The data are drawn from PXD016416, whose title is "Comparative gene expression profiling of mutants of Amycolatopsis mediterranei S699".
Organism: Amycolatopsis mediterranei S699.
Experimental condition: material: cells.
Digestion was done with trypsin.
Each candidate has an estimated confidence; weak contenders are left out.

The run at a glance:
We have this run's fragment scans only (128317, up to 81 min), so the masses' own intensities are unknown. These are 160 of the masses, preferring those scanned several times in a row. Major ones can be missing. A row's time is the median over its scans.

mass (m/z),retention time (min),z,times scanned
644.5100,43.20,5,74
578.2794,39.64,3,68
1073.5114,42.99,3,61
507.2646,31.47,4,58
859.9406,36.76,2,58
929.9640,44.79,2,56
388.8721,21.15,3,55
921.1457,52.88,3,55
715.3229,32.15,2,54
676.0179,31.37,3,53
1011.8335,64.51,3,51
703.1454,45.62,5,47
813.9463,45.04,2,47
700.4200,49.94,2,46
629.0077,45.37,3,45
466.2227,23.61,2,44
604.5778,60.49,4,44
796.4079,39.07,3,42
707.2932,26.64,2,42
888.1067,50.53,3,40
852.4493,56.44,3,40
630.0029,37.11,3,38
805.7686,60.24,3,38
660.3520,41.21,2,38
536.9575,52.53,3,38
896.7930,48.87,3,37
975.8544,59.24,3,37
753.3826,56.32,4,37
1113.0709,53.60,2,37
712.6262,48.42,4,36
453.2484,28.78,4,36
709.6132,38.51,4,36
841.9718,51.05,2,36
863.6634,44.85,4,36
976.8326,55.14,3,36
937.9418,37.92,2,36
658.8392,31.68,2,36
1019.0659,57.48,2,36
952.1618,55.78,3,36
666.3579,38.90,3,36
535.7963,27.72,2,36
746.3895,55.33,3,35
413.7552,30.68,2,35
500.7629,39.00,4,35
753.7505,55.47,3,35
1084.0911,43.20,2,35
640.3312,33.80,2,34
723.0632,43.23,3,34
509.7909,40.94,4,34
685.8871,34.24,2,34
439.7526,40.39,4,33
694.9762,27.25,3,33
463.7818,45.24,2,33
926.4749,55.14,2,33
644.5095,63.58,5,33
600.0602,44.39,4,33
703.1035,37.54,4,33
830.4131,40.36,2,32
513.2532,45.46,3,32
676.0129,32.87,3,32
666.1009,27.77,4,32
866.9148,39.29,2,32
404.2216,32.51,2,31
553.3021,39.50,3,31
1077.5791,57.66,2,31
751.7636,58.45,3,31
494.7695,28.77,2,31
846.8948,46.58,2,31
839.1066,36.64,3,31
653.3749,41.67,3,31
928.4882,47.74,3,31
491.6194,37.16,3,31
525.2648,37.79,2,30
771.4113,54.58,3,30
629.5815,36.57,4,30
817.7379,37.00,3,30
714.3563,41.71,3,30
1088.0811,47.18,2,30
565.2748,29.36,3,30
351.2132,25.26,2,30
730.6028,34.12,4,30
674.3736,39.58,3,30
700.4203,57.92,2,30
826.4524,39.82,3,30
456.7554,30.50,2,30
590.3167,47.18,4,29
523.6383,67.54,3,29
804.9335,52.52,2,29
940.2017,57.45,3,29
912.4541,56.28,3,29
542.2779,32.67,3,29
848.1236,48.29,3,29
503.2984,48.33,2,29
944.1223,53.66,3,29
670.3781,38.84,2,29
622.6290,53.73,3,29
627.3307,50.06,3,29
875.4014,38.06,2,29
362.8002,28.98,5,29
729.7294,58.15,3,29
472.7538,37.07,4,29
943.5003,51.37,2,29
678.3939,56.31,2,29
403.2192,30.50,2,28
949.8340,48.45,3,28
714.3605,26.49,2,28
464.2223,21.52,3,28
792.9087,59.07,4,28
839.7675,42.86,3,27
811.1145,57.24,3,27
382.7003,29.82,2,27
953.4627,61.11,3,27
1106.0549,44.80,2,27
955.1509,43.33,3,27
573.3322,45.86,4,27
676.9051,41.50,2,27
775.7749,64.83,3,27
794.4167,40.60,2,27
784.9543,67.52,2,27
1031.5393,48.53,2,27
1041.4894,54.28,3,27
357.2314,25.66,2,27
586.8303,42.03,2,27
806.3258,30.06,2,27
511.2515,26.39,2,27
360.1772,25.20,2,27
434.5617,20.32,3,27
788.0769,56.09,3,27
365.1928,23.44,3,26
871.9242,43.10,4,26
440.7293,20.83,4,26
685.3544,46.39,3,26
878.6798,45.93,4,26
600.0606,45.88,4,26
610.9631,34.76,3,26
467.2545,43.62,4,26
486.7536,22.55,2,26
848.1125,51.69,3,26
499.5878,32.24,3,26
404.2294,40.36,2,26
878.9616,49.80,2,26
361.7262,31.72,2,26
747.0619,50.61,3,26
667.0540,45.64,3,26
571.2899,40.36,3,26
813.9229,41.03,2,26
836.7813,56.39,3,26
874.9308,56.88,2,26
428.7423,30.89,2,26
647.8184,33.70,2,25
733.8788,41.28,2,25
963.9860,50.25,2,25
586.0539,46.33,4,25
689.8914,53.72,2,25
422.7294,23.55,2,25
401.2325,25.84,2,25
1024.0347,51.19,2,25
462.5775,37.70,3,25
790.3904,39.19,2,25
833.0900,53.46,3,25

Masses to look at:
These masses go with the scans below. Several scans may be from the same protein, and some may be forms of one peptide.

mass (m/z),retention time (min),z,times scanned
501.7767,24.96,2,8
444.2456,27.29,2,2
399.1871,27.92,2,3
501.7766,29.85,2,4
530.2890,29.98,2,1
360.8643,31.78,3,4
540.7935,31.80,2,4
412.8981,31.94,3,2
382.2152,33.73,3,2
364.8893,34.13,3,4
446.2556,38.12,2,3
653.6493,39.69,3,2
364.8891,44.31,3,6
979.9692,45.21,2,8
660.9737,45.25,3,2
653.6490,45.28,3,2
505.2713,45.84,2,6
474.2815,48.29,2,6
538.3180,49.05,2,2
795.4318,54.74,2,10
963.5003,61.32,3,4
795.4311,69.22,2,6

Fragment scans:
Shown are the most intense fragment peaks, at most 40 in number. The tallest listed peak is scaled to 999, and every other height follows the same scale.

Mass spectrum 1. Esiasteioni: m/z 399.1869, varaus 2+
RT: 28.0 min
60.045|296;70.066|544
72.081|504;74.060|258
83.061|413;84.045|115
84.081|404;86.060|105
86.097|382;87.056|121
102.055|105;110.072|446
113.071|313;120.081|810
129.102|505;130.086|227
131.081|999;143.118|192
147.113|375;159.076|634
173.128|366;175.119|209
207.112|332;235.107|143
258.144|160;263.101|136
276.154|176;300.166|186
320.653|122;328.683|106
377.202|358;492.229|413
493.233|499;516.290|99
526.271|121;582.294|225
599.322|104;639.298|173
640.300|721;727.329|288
Best hit: ASFDTEK
How sure: 0.99
Fragment ions:
imm S: 60.045
imm T: 74.060
imm E-18: 84.045
imm K-17: 84.081
imm E: 102.055
imm F: 120.081
y1-18: 129.102
y1-17: 130.086
a2: 131.081
y1: 147.113
b2: 159.076
y2-18: 258.144
y2: 276.154
y3: 377.202
y4: 492.229
y5: 639.298

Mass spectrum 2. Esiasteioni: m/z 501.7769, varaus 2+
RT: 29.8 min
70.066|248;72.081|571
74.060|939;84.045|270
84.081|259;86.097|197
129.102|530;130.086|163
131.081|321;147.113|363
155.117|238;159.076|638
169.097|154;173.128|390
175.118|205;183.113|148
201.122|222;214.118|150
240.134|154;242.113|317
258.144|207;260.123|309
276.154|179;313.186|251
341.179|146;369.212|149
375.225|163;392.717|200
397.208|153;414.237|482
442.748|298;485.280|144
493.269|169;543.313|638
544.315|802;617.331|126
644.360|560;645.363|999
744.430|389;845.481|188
Best hit: TGTVTPAVEK
How sure: 0.99
Fragment ions:
imm P: 70.066
imm V: 72.081
a1: 74.060
imm E-18: 84.045
imm K-17: 84.081
y1-18: 129.102
y1-17: 130.086
a2: 131.081
y1: 147.113
b2: 159.076
PA internal: 169.097
TV-28 internal: 173.128
TV-18 internal: 183.113
TV internal: 201.122
b3-18: 242.113
y2-18: 258.144
b3: 260.123
y2: 276.154
b4-18: 341.179
VTPA internal: 369.212
y3: 375.225
PAVE internal: 397.208
y5: 543.313
y6: 644.360

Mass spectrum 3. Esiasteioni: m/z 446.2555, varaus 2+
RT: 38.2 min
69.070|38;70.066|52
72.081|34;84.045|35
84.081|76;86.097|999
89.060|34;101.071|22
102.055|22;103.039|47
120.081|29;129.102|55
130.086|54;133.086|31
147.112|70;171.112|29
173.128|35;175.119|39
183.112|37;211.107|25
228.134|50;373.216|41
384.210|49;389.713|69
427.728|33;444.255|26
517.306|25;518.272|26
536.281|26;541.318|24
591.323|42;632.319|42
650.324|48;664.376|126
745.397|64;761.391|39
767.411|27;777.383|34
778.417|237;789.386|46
Best hit: INFRVDK
How sure: 0.99
Fragment ions:
imm V: 72.081
imm K-17: 84.081
imm L/I: 86.097
imm F: 120.081
y1-18: 129.102
y1-17: 130.086
y1: 147.112
b2-17: 211.107
b2: 228.134
y6(2+): 389.713
y4: 517.306
FRVD internal: 518.272
y5: 664.376
b6: 745.397
y6-17: 761.391
y6: 778.417

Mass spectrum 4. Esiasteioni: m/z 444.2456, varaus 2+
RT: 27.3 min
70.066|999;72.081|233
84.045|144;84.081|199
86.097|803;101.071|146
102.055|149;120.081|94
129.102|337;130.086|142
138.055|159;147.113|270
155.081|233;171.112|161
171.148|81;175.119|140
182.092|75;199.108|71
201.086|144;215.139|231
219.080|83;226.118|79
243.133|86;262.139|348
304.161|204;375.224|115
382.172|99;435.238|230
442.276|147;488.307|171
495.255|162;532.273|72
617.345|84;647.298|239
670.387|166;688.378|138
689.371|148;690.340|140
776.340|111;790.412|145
Best hit: QAAELIDK
How sure: 0.99
Fragment ions:
imm E-18: 84.045
imm K-17: 84.081
imm L/I: 86.097
a1: 101.071
imm E: 102.055
y1-18: 129.102
y1-17: 130.086
y1: 147.113
b2-18: 182.092
y2: 262.139
y3: 375.224
b4-18: 382.172
p-18(2+): 435.238
y4: 488.307
b5-18: 495.255
y5: 617.345

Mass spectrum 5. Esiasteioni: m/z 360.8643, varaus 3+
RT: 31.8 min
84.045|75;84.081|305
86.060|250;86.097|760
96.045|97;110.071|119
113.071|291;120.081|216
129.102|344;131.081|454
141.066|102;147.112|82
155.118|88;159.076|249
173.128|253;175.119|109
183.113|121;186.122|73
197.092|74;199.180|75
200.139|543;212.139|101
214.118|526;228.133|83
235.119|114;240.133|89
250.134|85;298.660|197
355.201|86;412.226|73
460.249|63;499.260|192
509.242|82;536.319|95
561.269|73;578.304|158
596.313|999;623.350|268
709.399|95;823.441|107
Best hit: GTVNLPHGTGK
How sure: 0.99
Fragment ions:
imm K-17: 84.081
imm L/I: 86.097
imm H: 110.071
y1-18: 129.102
a2: 131.081
b2-18: 141.066
y1: 147.112
b2: 159.076
y2-18: 186.122
NL-28 internal: 200.139
VN internal: 214.118
NL internal: 228.133
PH internal: 235.119
b3-18: 240.133
y5(2+): 250.134
y6(2+): 298.660
y7(2+): 355.201
y8(2+): 412.226
y5: 499.260
y6-18: 578.304
y6: 596.313
y7: 709.399
y8: 823.441

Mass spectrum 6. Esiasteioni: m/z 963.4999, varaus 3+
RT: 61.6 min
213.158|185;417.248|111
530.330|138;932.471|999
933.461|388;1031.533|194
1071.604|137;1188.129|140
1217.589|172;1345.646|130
Best hit: VIVFAVGDKAAEAEAAGADAVGTDELIER as its M+1 isotope
How sure: 0.90
Fragment ions:
b2: 213.158
y3: 417.248
b5: 530.330
y8: 932.471
y9: 1031.533
b11: 1071.604
y11: 1217.589
y13: 1345.646

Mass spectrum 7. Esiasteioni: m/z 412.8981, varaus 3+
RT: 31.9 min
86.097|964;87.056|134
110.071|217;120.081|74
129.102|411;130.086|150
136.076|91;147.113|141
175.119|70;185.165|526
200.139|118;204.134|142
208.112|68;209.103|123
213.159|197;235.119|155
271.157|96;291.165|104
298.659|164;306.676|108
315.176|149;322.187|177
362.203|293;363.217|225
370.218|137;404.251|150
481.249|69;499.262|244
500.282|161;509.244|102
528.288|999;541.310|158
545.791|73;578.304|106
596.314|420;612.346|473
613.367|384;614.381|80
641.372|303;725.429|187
Against scan 5, the neutral mass is about 156.10 Da heavier. Recurring here: scan 5's y1, y5, y6 and y6(2+). Shifted by that mass: scan 5's b2 to 315.176 (b3 here).
Best hit: RGTVNLPHGTGK
How sure: 0.99
Fragment ions:
imm L/I: 86.097
imm N: 87.056
imm H: 110.071
y1-18: 129.102
y1-17: 130.086
y1: 147.113
y2: 204.134
PH internal: 235.119
y6(2+): 298.659
b3: 315.176
y4: 362.203
y5-18: 481.249
y5: 499.262
b5: 528.288
b11(2+): 545.791
y6-18: 578.304
y6: 596.314
b6: 641.372

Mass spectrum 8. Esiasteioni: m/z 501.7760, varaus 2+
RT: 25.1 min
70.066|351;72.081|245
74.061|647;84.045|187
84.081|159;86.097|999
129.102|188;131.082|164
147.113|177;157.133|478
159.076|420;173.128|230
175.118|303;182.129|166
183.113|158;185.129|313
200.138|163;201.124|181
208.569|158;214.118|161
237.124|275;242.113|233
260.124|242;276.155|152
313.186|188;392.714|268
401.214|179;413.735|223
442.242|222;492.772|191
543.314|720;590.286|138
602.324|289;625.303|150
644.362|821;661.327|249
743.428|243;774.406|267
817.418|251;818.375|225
The same precursor as scan 2, but 5 min earlier. Shared peaks include that scan's b2, b3, y1, y2, y5 and y6.
Best hit: TGTVTPAVEK
How sure: 0.99
Fragment ions:
imm P: 70.066
imm V: 72.081
a1: 74.061
imm E-18: 84.045
imm K-17: 84.081
y1-18: 129.102
a2: 131.082
y1: 147.113
b2: 159.076
TV-28 internal: 173.128
TV-18 internal: 183.113
TV internal: 201.124
b3-18: 242.113
b3: 260.124
y2: 276.155
y8-18(2+): 413.735
p-18(2+): 492.772
y5: 543.314
y6: 644.362
y7: 743.428

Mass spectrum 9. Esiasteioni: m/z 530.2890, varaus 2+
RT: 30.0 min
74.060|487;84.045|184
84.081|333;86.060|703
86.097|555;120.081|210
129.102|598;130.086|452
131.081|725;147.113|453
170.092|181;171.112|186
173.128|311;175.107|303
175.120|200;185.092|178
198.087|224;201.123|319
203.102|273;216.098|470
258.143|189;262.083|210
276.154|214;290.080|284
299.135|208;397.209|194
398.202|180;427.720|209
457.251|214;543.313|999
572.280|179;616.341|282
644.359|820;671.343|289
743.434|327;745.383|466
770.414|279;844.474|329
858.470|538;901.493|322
Relative to scan 2, this peptide measures about 57.02 Da heavier. Recurring here: that scan's y1, y2, y5 and y6. Shifted by that mass: scan 2's b2 to 216.098.
Best hit: (cam)-TGTVTPAVEK
How sure: 0.85
Fragment ions:
imm T: 74.060
imm E-18: 84.045
imm K-17: 84.081
y1-18: 129.102
y1-17: 130.086
a1: 131.081
y1: 147.113
AV internal: 171.112
TV-28 internal: 173.128
b2-18: 198.087
TV internal: 201.123
b2: 216.098
y2-18: 258.143
y2: 276.154
b3-18: 299.135
PAVE internal: 397.209
b4-18: 398.202
y5: 543.313
y6: 644.359
y7: 743.434
y8: 844.474
y9: 901.493

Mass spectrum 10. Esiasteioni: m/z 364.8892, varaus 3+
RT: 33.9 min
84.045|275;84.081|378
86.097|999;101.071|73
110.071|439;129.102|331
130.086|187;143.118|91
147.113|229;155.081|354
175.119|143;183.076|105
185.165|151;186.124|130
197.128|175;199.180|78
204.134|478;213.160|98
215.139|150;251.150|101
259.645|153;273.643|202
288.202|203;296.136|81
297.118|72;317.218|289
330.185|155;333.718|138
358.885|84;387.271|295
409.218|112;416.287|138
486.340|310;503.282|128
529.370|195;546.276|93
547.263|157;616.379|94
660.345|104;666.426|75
Best hit: QANLHLVIGK
How sure: 0.99
Fragment ions:
imm Q-17: 84.045
imm K-17: 84.081
imm L/I: 86.097
a1: 101.071
imm H: 110.071
y1-18: 129.102
y1-17: 130.086
y1: 147.113
b2-17: 183.076
LV-28 internal: 185.165
y2-18: 186.124
y2: 204.134
LV internal: 213.160
LH internal: 251.150
b5-18(2+): 273.643
b3-18: 296.136
b3-17: 297.118
y3: 317.218
b6-18(2+): 330.185
y6(2+): 333.718
p-18(3+): 358.885
b4-18: 409.218
y4: 416.287
y5: 529.370
b5-18: 546.276
b5-17: 547.263
b6-17: 660.345
y6: 666.426

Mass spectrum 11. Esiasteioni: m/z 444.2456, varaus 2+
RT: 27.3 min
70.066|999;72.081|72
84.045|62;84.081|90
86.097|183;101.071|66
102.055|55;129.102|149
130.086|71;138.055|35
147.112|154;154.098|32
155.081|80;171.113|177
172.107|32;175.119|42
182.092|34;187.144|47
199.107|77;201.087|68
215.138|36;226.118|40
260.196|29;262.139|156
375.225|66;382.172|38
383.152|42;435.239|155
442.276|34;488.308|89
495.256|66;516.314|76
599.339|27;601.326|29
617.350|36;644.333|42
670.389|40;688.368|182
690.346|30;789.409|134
The same precursor as scan 4 and at about the same time. The peaks in common include that scan's y1, y2, y3, y4 and y5.
Best hit: QAAELIDK
How sure: 0.99
Fragment ions:
imm E-18: 84.045
imm K-17: 84.081
imm L/I: 86.097
a1: 101.071
imm E: 102.055
y1-18: 129.102
y1-17: 130.086
y1: 147.112
a2: 172.107
b2-18: 182.092
y2: 262.139
y3: 375.225
b4-18: 382.172
b4-17: 383.152
p-18(2+): 435.239
y4: 488.308
b5-18: 495.256
y5-18: 599.339
y5: 617.350

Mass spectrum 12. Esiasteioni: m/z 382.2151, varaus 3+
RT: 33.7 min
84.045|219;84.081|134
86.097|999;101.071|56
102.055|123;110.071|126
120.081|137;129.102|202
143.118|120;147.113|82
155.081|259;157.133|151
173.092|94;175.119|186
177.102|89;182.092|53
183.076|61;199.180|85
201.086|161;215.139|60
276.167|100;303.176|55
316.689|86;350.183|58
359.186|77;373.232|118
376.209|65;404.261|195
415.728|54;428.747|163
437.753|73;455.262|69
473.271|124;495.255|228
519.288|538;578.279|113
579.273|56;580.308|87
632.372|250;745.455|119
Relative to scan 4, the neutral mass is about 257.15 Da heavier. Moved by the same mass: scan 4's y1 to 404.261 (y3 here), y2 to 519.288 (y4 here), y3 to 632.372 (y5 here), y4 to 745.455 (y6 here).
Best hit: QAAELIDKTR
How sure: 0.99
Fragment ions:
imm E-18: 84.045
imm K-17: 84.081
imm L/I: 86.097
a1: 101.071
imm E: 102.055
AE-28 internal: 173.092
y1: 175.119
b2-18: 182.092
b2-17: 183.076
AE internal: 201.086
y2: 276.167
y5(2+): 316.689
y6(2+): 373.232
p-18(3+): 376.209
y3: 404.261
y7-18(2+): 428.747
y7(2+): 437.753
y8(2+): 473.271
b5-18: 495.255
y4: 519.288
y5: 632.372
y6: 745.455

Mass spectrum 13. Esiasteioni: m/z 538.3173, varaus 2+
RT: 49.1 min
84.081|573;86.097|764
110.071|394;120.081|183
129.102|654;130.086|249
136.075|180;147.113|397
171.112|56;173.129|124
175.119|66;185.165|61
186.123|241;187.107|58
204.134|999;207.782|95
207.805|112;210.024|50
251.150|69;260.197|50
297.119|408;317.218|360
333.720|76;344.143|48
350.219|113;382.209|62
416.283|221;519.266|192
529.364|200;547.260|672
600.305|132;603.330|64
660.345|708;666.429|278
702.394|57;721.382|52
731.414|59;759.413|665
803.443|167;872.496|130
Compared with scan 10, the neutral mass is about 17.03 Da lighter. Recurring here: that scan's y1, y2, y3, y4, y6 and y6(2+).
Best hit: (pyro)-QANLHLVIGK
How sure: 0.99
Fragment ions:
imm K-17: 84.081
imm L/I: 86.097
imm H: 110.071
y1-18: 129.102
y1-17: 130.086
y1: 147.113
IG internal: 171.112
y2-18: 186.123
y2-17: 187.107
y2: 204.134
LH internal: 251.150
b3: 297.119
y3: 317.218
y6(2+): 333.720
HLV internal: 350.219
y4: 416.283
a5: 519.266
b5: 547.260
b6: 660.345
y6: 666.429
a7: 731.414
b7: 759.413
b8: 872.496

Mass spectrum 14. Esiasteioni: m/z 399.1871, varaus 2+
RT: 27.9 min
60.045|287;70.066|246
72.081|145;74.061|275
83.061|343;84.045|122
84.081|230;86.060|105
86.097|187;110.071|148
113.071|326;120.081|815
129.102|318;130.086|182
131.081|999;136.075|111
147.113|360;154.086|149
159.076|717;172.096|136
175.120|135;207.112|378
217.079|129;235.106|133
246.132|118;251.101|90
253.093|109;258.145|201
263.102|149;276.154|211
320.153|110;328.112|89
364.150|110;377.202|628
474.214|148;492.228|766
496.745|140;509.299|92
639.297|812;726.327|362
Same precursor as scan 1 and at about the same time. Shared peaks include scan 1's b2, y1, y2, y3, y4 and y5.
Best hit: ASFDTEK
How sure: 0.99
Fragment ions:
imm S: 60.045
imm T: 74.061
imm E-18: 84.045
imm K-17: 84.081
imm F: 120.081
y1-18: 129.102
y1-17: 130.086
a2: 131.081
y1: 147.113
b2: 159.076
SF-28 internal: 207.112
SF internal: 235.106
y2-18: 258.145
FD internal: 263.102
y2: 276.154
y5(2+): 320.153
FDT internal: 364.150
y3: 377.202
y4-18: 474.214
y4: 492.228
y5: 639.297
y6: 726.327

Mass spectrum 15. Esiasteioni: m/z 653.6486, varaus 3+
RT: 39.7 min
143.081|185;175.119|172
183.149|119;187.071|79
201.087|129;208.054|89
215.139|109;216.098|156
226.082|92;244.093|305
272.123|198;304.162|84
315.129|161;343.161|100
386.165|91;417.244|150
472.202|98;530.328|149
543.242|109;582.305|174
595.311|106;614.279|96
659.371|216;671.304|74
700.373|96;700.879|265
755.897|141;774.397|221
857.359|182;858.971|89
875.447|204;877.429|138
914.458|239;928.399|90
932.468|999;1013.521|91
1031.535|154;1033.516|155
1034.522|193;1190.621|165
Best hit: AAEAEAAGADAVGTDELIER
How sure: 0.99
Fragment ions:
b2: 143.081
y1: 175.119
AD internal: 187.071
AE internal: 201.087
GAD internal: 244.093
b3: 272.123
y2: 304.162
AGAD internal: 315.129
b4: 343.161
y3: 417.244
b5: 472.202
y4: 530.328
b6: 543.242
b7: 614.279
y5: 659.371
b8: 671.304
y6: 774.397
b10: 857.359
y7: 875.447
y8-18: 914.458
b11: 928.399
y8: 932.468
y9-18: 1013.521
y9: 1031.535

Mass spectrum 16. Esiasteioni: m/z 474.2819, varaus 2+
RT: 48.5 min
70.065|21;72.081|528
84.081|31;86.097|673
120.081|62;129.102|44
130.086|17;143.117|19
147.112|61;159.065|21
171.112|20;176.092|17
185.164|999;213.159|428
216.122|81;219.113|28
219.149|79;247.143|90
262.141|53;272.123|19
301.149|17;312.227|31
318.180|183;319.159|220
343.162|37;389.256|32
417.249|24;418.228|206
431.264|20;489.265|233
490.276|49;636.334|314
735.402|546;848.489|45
Best hit: VIVFAVGDK
How sure: 0.99
Fragment ions:
imm V: 72.081
imm K-17: 84.081
imm L/I: 86.097
imm F: 120.081
y1-18: 129.102
y1-17: 130.086
AV-28 internal: 143.117
y1: 147.112
AV internal: 171.112
a2: 185.164
b2: 213.159
FA internal: 219.113
VF-28 internal: 219.149
VF internal: 247.143
y2: 262.141
VGD internal: 272.123
y3-18: 301.149
b3: 312.227
VFA internal: 318.180
y3: 319.159
AVGD internal: 343.162
VFAV internal: 417.249
y4: 418.228
IVFA internal: 431.264
y5: 489.265
y6: 636.334
y7: 735.402
y8: 848.489

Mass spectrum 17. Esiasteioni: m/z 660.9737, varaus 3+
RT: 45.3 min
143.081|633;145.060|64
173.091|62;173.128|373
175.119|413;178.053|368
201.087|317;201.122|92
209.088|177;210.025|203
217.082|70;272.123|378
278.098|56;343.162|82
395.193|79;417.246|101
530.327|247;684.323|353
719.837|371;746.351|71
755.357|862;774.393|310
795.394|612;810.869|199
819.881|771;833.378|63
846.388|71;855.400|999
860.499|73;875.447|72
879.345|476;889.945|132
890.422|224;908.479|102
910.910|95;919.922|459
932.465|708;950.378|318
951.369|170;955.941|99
Relative to scan 15, the neutral mass is about 21.98 Da heavier. Shared peaks include scan 15's b3, b4, y1, y3, y4, y6, y7 and y8. Shifted by that mass: that scan's b10 to 879.345, b11 to 950.378.
Best hit: AAEAEAAGADAVGTDELIER and a sodium ion in place of a proton (+21.982 Da), position not fixed by the fragments
How sure: 0.90
Fragment ions:
b2: 143.081
AE-28 internal: 173.091
y1: 175.119
AE internal: 201.087
TD internal: 217.082
b3: 272.123
b4: 343.162
y3: 417.246
y4: 530.327
y13(2+): 684.323
y14(2+): 719.837
y15-18(2+): 746.351
y15(2+): 755.357
y6: 774.393
y16-18(2+): 810.869
y16(2+): 819.881
y17-18(2+): 846.388
y17(2+): 855.400
y7: 875.447
b10: 879.345
y18-18(2+): 910.910
y18(2+): 919.922
y8: 932.465
b11: 950.378

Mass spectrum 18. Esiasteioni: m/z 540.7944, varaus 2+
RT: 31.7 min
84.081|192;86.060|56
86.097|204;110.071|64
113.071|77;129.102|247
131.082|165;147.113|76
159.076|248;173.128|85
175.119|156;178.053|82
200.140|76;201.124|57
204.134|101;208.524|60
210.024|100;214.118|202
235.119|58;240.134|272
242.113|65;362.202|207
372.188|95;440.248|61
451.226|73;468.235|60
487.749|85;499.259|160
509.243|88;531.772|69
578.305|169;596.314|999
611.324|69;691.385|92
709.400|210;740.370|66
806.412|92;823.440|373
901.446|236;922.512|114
Same neutral mass as scan 5, in a different charge state and at about the same time. Recurring here: that scan's b2, y1, y5, y6, y7 and y8.
Best hit: GTVNLPHGTGK
How sure: 0.99
Fragment ions:
imm K-17: 84.081
imm L/I: 86.097
imm H: 110.071
y1-18: 129.102
a2: 131.082
y1: 147.113
b2: 159.076
TV-28 internal: 173.128
TV internal: 201.124
y2: 204.134
VN internal: 214.118
PH internal: 235.119
b3-18: 240.134
y4: 362.202
b4: 372.188
y5: 499.259
y6-18: 578.305
y6: 596.314
y7-18: 691.385
y7: 709.400
y8-17: 806.412
y8: 823.440
y9: 922.512

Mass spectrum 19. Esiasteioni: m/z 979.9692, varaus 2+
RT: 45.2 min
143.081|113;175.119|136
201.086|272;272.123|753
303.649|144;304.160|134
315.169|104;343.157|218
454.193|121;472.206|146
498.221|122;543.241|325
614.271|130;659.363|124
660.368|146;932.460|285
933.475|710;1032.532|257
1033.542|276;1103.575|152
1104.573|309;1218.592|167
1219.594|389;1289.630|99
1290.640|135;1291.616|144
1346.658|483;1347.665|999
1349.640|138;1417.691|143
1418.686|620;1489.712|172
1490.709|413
The same neutral mass as scan 15, at another charge, but 6 min later. Recurring here: scan 15's b4, b5, b6, b7, y1, y2, y5 and y8.
Best hit: AAEAEAAGADAVGTDELIER
How sure: 0.99
Fragment ions:
b2: 143.081
y1: 175.119
b3: 272.123
y2: 304.160
b4: 343.157
b5-18: 454.193
b5: 472.206
b6: 543.241
b7: 614.271
y5: 659.363
y8: 932.460

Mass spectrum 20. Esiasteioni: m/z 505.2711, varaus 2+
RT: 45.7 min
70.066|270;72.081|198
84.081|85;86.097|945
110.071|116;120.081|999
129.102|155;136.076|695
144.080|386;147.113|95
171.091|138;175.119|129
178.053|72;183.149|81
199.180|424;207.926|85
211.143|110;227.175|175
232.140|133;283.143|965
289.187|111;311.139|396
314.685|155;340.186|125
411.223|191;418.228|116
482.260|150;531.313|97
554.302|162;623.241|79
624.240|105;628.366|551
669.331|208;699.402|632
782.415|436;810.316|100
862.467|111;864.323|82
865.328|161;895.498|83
Best hit: FYAPLEAAK
How sure: 0.99
Fragment ions:
imm P: 70.066
imm K-17: 84.081
imm L/I: 86.097
imm F: 120.081
y1-18: 129.102
imm Y: 136.076
y1: 147.113
PL-28 internal: 183.149
PL internal: 211.143
a2: 283.143
y3: 289.187
b2: 311.139
y6(2+): 314.685
PLE internal: 340.186
APLE internal: 411.223
y4: 418.228
PLEAA internal: 482.260
y5: 531.313
y6: 628.366
y7: 699.402
y8: 862.467

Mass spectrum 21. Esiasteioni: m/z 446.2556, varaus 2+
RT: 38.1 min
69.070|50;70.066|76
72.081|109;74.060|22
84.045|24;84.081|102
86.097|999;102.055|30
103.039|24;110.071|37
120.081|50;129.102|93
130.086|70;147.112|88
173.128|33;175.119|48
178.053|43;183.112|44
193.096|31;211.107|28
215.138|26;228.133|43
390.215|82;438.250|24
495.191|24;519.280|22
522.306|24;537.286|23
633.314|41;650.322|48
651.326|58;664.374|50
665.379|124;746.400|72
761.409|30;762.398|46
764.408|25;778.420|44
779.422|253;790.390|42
Same precursor as scan 3 and at about the same time. The peaks in common include that scan's b2, y1, y5 and y6.
Best hit: INFRVDK
How sure: 0.95
Fragment ions:
imm V: 72.081
imm K-17: 84.081
imm L/I: 86.097
imm F: 120.081
y1-18: 129.102
y1-17: 130.086
y1: 147.112
b2-17: 211.107
b2: 228.133
y5: 664.374
y6-17: 761.409
y6: 778.420

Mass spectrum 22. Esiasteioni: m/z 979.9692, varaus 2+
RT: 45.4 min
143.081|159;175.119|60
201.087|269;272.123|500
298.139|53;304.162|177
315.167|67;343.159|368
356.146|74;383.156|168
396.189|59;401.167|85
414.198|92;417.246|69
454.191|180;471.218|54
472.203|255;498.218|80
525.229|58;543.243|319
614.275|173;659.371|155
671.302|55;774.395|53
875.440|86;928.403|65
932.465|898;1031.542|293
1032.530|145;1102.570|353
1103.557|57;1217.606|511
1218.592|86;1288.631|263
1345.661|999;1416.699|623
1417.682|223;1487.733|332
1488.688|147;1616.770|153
Same precursor as scan 19 and at about the same time. Shared peaks include that scan's b4, b5, b6, b7, y1, y2, y5 and y8.
Best hit: AAEAEAAGADAVGTDELIER
How sure: 0.99
Fragment ions:
b2: 143.081
y1: 175.119
AE internal: 201.087
b3: 272.123
y2: 304.162
a4: 315.167
b4: 343.159
AEAE internal: 401.167
y3: 417.246
b5-18: 454.191
b5: 472.203
b6-18: 525.229
b6: 543.243
b7: 614.275
y5: 659.371
b8: 671.302
y6: 774.395
y7: 875.440
b11: 928.403
y8: 932.465
y9: 1031.542
y10: 1102.570
y11: 1217.606
y12: 1288.631
y13: 1345.661
y14: 1416.699
y15: 1487.733
y16: 1616.770

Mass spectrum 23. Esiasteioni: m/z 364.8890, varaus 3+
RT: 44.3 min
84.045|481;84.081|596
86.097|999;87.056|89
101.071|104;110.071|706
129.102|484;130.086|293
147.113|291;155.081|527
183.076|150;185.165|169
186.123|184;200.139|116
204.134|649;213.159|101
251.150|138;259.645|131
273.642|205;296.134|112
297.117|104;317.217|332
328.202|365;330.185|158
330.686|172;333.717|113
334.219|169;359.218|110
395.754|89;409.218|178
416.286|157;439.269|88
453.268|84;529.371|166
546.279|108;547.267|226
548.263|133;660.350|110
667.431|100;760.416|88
The same precursor as scan 10, but 10 min later. Recurring here: scan 10's y1, y2, y3, y4, y5 and y6(2+).
Best hit: QANLHLVIGK
How sure: 0.99
Fragment ions:
imm Q-17: 84.045
imm K-17: 84.081
imm L/I: 86.097
imm N: 87.056
a1: 101.071
imm H: 110.071
y1-18: 129.102
y1-17: 130.086
y1: 147.113
b2-17: 183.076
LV-28 internal: 185.165
y2-18: 186.123
y2: 204.134
LV internal: 213.159
LH internal: 251.150
b5-18(2+): 273.642
b3-18: 296.134
b3-17: 297.117
y3: 317.217
b6-18(2+): 330.185
y6(2+): 333.717
b4-18: 409.218
y4: 416.286
y5: 529.371
b5-18: 546.279
b5-17: 547.267
b6-17: 660.350

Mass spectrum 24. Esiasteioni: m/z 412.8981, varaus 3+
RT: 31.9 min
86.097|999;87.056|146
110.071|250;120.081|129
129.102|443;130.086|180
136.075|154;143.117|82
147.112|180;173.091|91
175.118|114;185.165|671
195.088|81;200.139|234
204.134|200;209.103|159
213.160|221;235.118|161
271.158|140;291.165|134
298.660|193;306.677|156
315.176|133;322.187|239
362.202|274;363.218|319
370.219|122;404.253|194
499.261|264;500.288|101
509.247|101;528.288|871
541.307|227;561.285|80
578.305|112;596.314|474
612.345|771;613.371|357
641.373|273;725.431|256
The same precursor as scan 7 and at about the same time. The peaks in common include scan 7's b5, b6, y1, y2, y4, y5, y6 and y6(2+).
Best hit: RGTVNLPHGTGK
How sure: 0.99
Fragment ions:
imm L/I: 86.097
imm N: 87.056
imm H: 110.071
y1-18: 129.102
y1-17: 130.086
y1: 147.112
y4-17(2+): 173.091
HG internal: 195.088
y2: 204.134
PH internal: 235.118
y6(2+): 298.660
b3: 315.176
y4: 362.202
y5: 499.261
b5: 528.288
y6-18: 578.305
y6: 596.314
b6: 641.373

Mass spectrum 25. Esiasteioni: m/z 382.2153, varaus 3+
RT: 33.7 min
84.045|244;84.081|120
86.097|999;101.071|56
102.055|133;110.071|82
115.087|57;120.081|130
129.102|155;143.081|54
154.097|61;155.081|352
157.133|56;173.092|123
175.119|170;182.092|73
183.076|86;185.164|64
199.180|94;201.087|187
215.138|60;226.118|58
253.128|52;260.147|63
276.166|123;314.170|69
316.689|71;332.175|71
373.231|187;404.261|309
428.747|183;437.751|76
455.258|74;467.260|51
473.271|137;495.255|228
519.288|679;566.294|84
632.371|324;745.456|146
Same precursor as scan 12 and at about the same time. Shared peaks include scan 12's y3, y4, y5, y5(2+), y6, y6(2+), y7(2+) and y8(2+).
Best hit: QAAELIDKTR
How sure: 0.99
Fragment ions:
imm E-18: 84.045
imm K-17: 84.081
imm L/I: 86.097
a1: 101.071
imm E: 102.055
AA-28 internal: 115.087
AA internal: 143.081
AE-28 internal: 173.092
y1: 175.119
b2-18: 182.092
b2-17: 183.076
AE internal: 201.087
b3-18: 253.128
y4(2+): 260.147
y2: 276.166
AEL internal: 314.170
y5(2+): 316.689
y6(2+): 373.231
y3: 404.261
y7-18(2+): 428.747
y7(2+): 437.751
y8(2+): 473.271
b5-18: 495.255
y4: 519.288
y5: 632.371
y6: 745.456

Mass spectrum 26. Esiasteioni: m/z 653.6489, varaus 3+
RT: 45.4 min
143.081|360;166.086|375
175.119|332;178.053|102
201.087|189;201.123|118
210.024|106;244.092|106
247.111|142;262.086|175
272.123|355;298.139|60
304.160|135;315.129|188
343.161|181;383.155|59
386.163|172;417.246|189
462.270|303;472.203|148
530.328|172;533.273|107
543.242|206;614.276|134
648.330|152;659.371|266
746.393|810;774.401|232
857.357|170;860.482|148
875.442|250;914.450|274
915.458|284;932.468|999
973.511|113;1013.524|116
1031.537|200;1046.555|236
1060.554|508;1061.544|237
Same precursor as scan 15, but 6 min later. Shared peaks include scan 15's y2, y3, y4, y5, y6, y7, y8 and y9.
Best hit: AAEAEAAGADAVGTDELIER
How sure: 0.99
Fragment ions:
b2: 143.081
y1: 175.119
AE internal: 201.087
GAD internal: 244.092
b3: 272.123
y2: 304.160
AGAD internal: 315.129
b4: 343.161
y3: 417.246
b5: 472.203
y4: 530.328
b6: 543.242
b7: 614.276
y5: 659.371
y6: 774.401
b10: 857.357
y7: 875.442
y8-18: 914.450
y8-18 13C: 915.458
y8: 932.468
y9-18: 1013.524
y9: 1031.537
Probable co-eluting peptide: TC(cam)GELVADPAFK (2+), giving b2 262.086, y4 462.270, y6 648.330, y8 860.482, y10 1046.555

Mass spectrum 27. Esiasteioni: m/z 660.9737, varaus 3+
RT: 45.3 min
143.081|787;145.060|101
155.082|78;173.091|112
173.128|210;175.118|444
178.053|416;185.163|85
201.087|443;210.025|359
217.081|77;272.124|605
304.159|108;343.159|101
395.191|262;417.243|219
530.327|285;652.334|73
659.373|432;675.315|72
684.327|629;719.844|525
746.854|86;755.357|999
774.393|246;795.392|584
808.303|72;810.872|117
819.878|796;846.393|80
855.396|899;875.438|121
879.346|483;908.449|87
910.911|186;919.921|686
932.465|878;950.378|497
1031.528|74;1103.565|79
The same precursor as scan 17 and at about the same time. Recurring here: scan 17's y7, y8, y13(2+), y14(2+), y15(2+), y16(2+), y17(2+) and y18(2+).
Best hit: AAEAEAAGADAVGTDELIER, carrying a sodium ion in place of a proton (+21.982 Da) at an undetermined site
How sure: 0.90
Fragment ions:
b2: 143.081
AE-28 internal: 173.091
y1: 175.118
AE internal: 201.087
TD internal: 217.081
b3: 272.124
y2: 304.159
b4: 343.159
y3: 417.243
y4: 530.327
y5: 659.373
y13-18(2+): 675.315
y13(2+): 684.327
y14(2+): 719.844
y15-17(2+): 746.854
y15(2+): 755.357
y6: 774.393
y16-18(2+): 810.872
y16(2+): 819.878
y17-18(2+): 846.393
y17(2+): 855.396
y7: 875.438
b10: 879.346
y18-18(2+): 910.911
y18(2+): 919.921
y8: 932.465
b11: 950.378
y9: 1031.528

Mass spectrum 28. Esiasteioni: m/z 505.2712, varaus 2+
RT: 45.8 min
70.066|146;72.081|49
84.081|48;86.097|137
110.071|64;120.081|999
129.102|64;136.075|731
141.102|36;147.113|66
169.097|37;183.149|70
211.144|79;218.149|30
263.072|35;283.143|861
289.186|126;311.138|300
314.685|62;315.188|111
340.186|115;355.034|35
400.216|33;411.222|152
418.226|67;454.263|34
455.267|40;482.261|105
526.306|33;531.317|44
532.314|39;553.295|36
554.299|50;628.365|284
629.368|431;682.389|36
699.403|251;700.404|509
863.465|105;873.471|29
The same precursor as scan 20 and at about the same time. The peaks in common include that scan's b2, y1, y3, y4, y5, y6, y6(2+) and y7.
Best hit: FYAPLEAAK
How sure: 0.99
Fragment ions:
imm P: 70.066
imm K-17: 84.081
imm L/I: 86.097
imm F: 120.081
y1-18: 129.102
imm Y: 136.075
AP-28 internal: 141.102
y1: 147.113
AP internal: 169.097
PL-28 internal: 183.149
PL internal: 211.144
y2: 218.149
a2: 283.143
y3: 289.186
b2: 311.138
y6(2+): 314.685
PLE internal: 340.186
y4-18: 400.216
APLE internal: 411.222
y4: 418.226
PLEAA internal: 482.261
y5: 531.317
y6: 628.365
y7: 699.403

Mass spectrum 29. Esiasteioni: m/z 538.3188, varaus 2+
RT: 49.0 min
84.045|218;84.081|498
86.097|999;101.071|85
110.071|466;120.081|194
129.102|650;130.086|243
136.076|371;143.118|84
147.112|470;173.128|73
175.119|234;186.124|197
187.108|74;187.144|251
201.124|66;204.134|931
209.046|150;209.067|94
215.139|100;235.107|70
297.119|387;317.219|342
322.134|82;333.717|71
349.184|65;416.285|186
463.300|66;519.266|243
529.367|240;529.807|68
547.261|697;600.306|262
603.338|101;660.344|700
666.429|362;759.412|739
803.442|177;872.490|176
Same precursor as scan 13 and at about the same time. Shared peaks include scan 13's b7, b8, y1, y2, y3, y4, y6 and y6(2+).
Best hit: (pyro)-QANLHLVIGK
How sure: 0.99
Fragment ions:
a1: 84.045
imm K-17: 84.081
imm L/I: 86.097
imm Q: 101.071
imm H: 110.071
y1-18: 129.102
y1-17: 130.086
y1: 147.112
y2-18: 186.124
y2-17: 187.108
y2: 204.134
b3: 297.119
y3: 317.219
y6(2+): 333.717
y4: 416.285
LHLV internal: 463.300
a5: 519.266
y5: 529.367
p-17(2+): 529.807
b5: 547.261
b6: 660.344
y6: 666.429
b7: 759.412
b8: 872.490

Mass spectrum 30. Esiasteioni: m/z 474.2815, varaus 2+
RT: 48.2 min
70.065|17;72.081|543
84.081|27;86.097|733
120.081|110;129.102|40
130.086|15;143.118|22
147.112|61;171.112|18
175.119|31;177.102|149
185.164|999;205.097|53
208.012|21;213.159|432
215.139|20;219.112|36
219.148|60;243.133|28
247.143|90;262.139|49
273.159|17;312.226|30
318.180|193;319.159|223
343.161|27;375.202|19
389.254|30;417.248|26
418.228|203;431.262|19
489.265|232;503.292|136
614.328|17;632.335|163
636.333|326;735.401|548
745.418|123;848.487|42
The same precursor as scan 16 and at about the same time. Recurring here: that scan's y1, y2, y3, y4, y5, y6, y7 and y8.
Best hit: VIVFAVGDK
How sure: 0.99
Fragment ions:
imm V: 72.081
imm K-17: 84.081
imm L/I: 86.097
imm F: 120.081
y1-18: 129.102
y1-17: 130.086
AV-28 internal: 143.118
y1: 147.112
AV internal: 171.112
a2: 185.164
b2: 213.159
FA internal: 219.112
VF-28 internal: 219.148
VF internal: 247.143
y2: 262.139
b3: 312.226
y3: 319.159
AVGD internal: 343.161
FAVG internal: 375.202
VFAV internal: 417.248
y4: 418.228
IVFA internal: 431.262
y5: 489.265
y6: 636.333
y7: 735.401
y8: 848.487
Probable co-eluting peptide: GFLESQLR (2+), giving y1 175.119, b2 205.097, b3 318.180, y4 503.292, y5 632.335, y6 745.418

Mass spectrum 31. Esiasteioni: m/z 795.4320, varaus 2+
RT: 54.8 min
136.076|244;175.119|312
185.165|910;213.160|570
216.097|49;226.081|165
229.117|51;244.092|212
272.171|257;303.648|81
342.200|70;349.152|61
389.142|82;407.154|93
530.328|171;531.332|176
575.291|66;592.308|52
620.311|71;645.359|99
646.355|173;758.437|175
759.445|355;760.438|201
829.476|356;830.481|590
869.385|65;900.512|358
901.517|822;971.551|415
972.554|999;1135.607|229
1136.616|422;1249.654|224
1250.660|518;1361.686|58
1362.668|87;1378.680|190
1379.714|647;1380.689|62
Best hit: LVENYAAALDEILR
How sure: 0.99
Fragment ions:
imm Y: 136.076
y1: 175.119
a2: 185.165
b2: 213.160
b3: 342.200
NYA internal: 349.152
ENY-18 internal: 389.142
ENY internal: 407.154
y4: 530.328
y5: 645.359
y6: 758.437
y7: 829.476
y8: 900.512
y9: 971.551

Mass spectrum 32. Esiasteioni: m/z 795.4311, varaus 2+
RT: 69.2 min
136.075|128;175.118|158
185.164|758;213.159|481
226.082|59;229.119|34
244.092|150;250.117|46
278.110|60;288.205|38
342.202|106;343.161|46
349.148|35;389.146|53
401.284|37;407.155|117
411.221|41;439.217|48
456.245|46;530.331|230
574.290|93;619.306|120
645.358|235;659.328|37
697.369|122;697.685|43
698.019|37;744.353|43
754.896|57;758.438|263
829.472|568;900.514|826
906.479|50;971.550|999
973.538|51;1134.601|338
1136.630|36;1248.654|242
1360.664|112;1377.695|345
The same precursor as scan 31, but 14 min later. Shared peaks include that scan's b3, y1, y4, y5, y6, y7, y8 and y9.
Best hit: LVENYAAALDEILR
How sure: 0.99
Fragment ions:
imm Y: 136.075
y1: 175.118
a2: 185.164
b2: 213.159
EN-18 internal: 226.082
VE internal: 229.119
EN internal: 244.092
NY-28 internal: 250.117
NY internal: 278.110
y2: 288.205
b3: 342.202
VEN internal: 343.161
NYA internal: 349.148
ENY-18 internal: 389.146
y3: 401.284
ENY internal: 407.155
b4-17: 439.217
b4: 456.245
y4: 530.331
b5: 619.306
y5: 645.358
b7-17: 744.353
y6: 758.438
y7: 829.472
y8: 900.514
y9: 971.550
y10: 1134.601
y11: 1248.654
y12-17: 1360.664
y12: 1377.695

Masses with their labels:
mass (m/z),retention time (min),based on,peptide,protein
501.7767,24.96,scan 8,TGTVTPAVEK,rplA
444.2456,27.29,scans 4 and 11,QAAELIDK,rplA
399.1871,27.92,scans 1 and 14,ASFDTEK,rplA
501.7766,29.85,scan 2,TGTVTPAVEK,rplA
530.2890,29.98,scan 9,(cam)-TGTVTPAVEK,rplA
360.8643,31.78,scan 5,GTVNLPHGTGK,rplA
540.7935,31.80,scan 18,GTVNLPHGTGK,rplA
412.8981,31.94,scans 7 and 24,RGTVNLPHGTGK,rplA
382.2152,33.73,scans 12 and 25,QAAELIDKTR,rplA
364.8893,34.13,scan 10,QANLHLVIGK,rplA
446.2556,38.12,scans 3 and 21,INFRVDK,rplA
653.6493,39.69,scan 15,AAEAEAAGADAVGTDELIER,rplA
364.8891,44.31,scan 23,QANLHLVIGK,rplA
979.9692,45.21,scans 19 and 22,AAEAEAAGADAVGTDELIER,rplA
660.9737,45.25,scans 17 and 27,AAEAEAAGADAVGTDELIER + a sodium ion in place of a proton (+21.982 Da) (site open),rplA
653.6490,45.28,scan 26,AAEAEAAGADAVGTDELIER,rplA
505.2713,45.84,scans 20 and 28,FYAPLEAAK,rplA
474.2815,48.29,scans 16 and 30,VIVFAVGDK,rplA
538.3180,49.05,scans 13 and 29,(pyro)-QANLHLVIGK,rplA
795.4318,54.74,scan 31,LVENYAAALDEILR,rplA
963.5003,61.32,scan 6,VIVFAVGDKAAEAEAAGADAVGTDELIER as its M+1 isotope,rplA
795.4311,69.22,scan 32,LVENYAAALDEILR,rplA

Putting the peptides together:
- Scans 1, 2, 3, 4, 5, 6, 7, 8, 9, 10, 11, 12, 13, 14, 15, 16, 17, 18, 19, 20, 21, 22, 23, 24, 25, 26, 27, 28, 29, 30, 31 and 32: 13 peptides of Large ribosomal subunit protein uL1 (rplA, A0A9R0NR46). These scans cover residues 10-28, 60-71, 75-103, 142-151 and 161-198 of its 239 residues.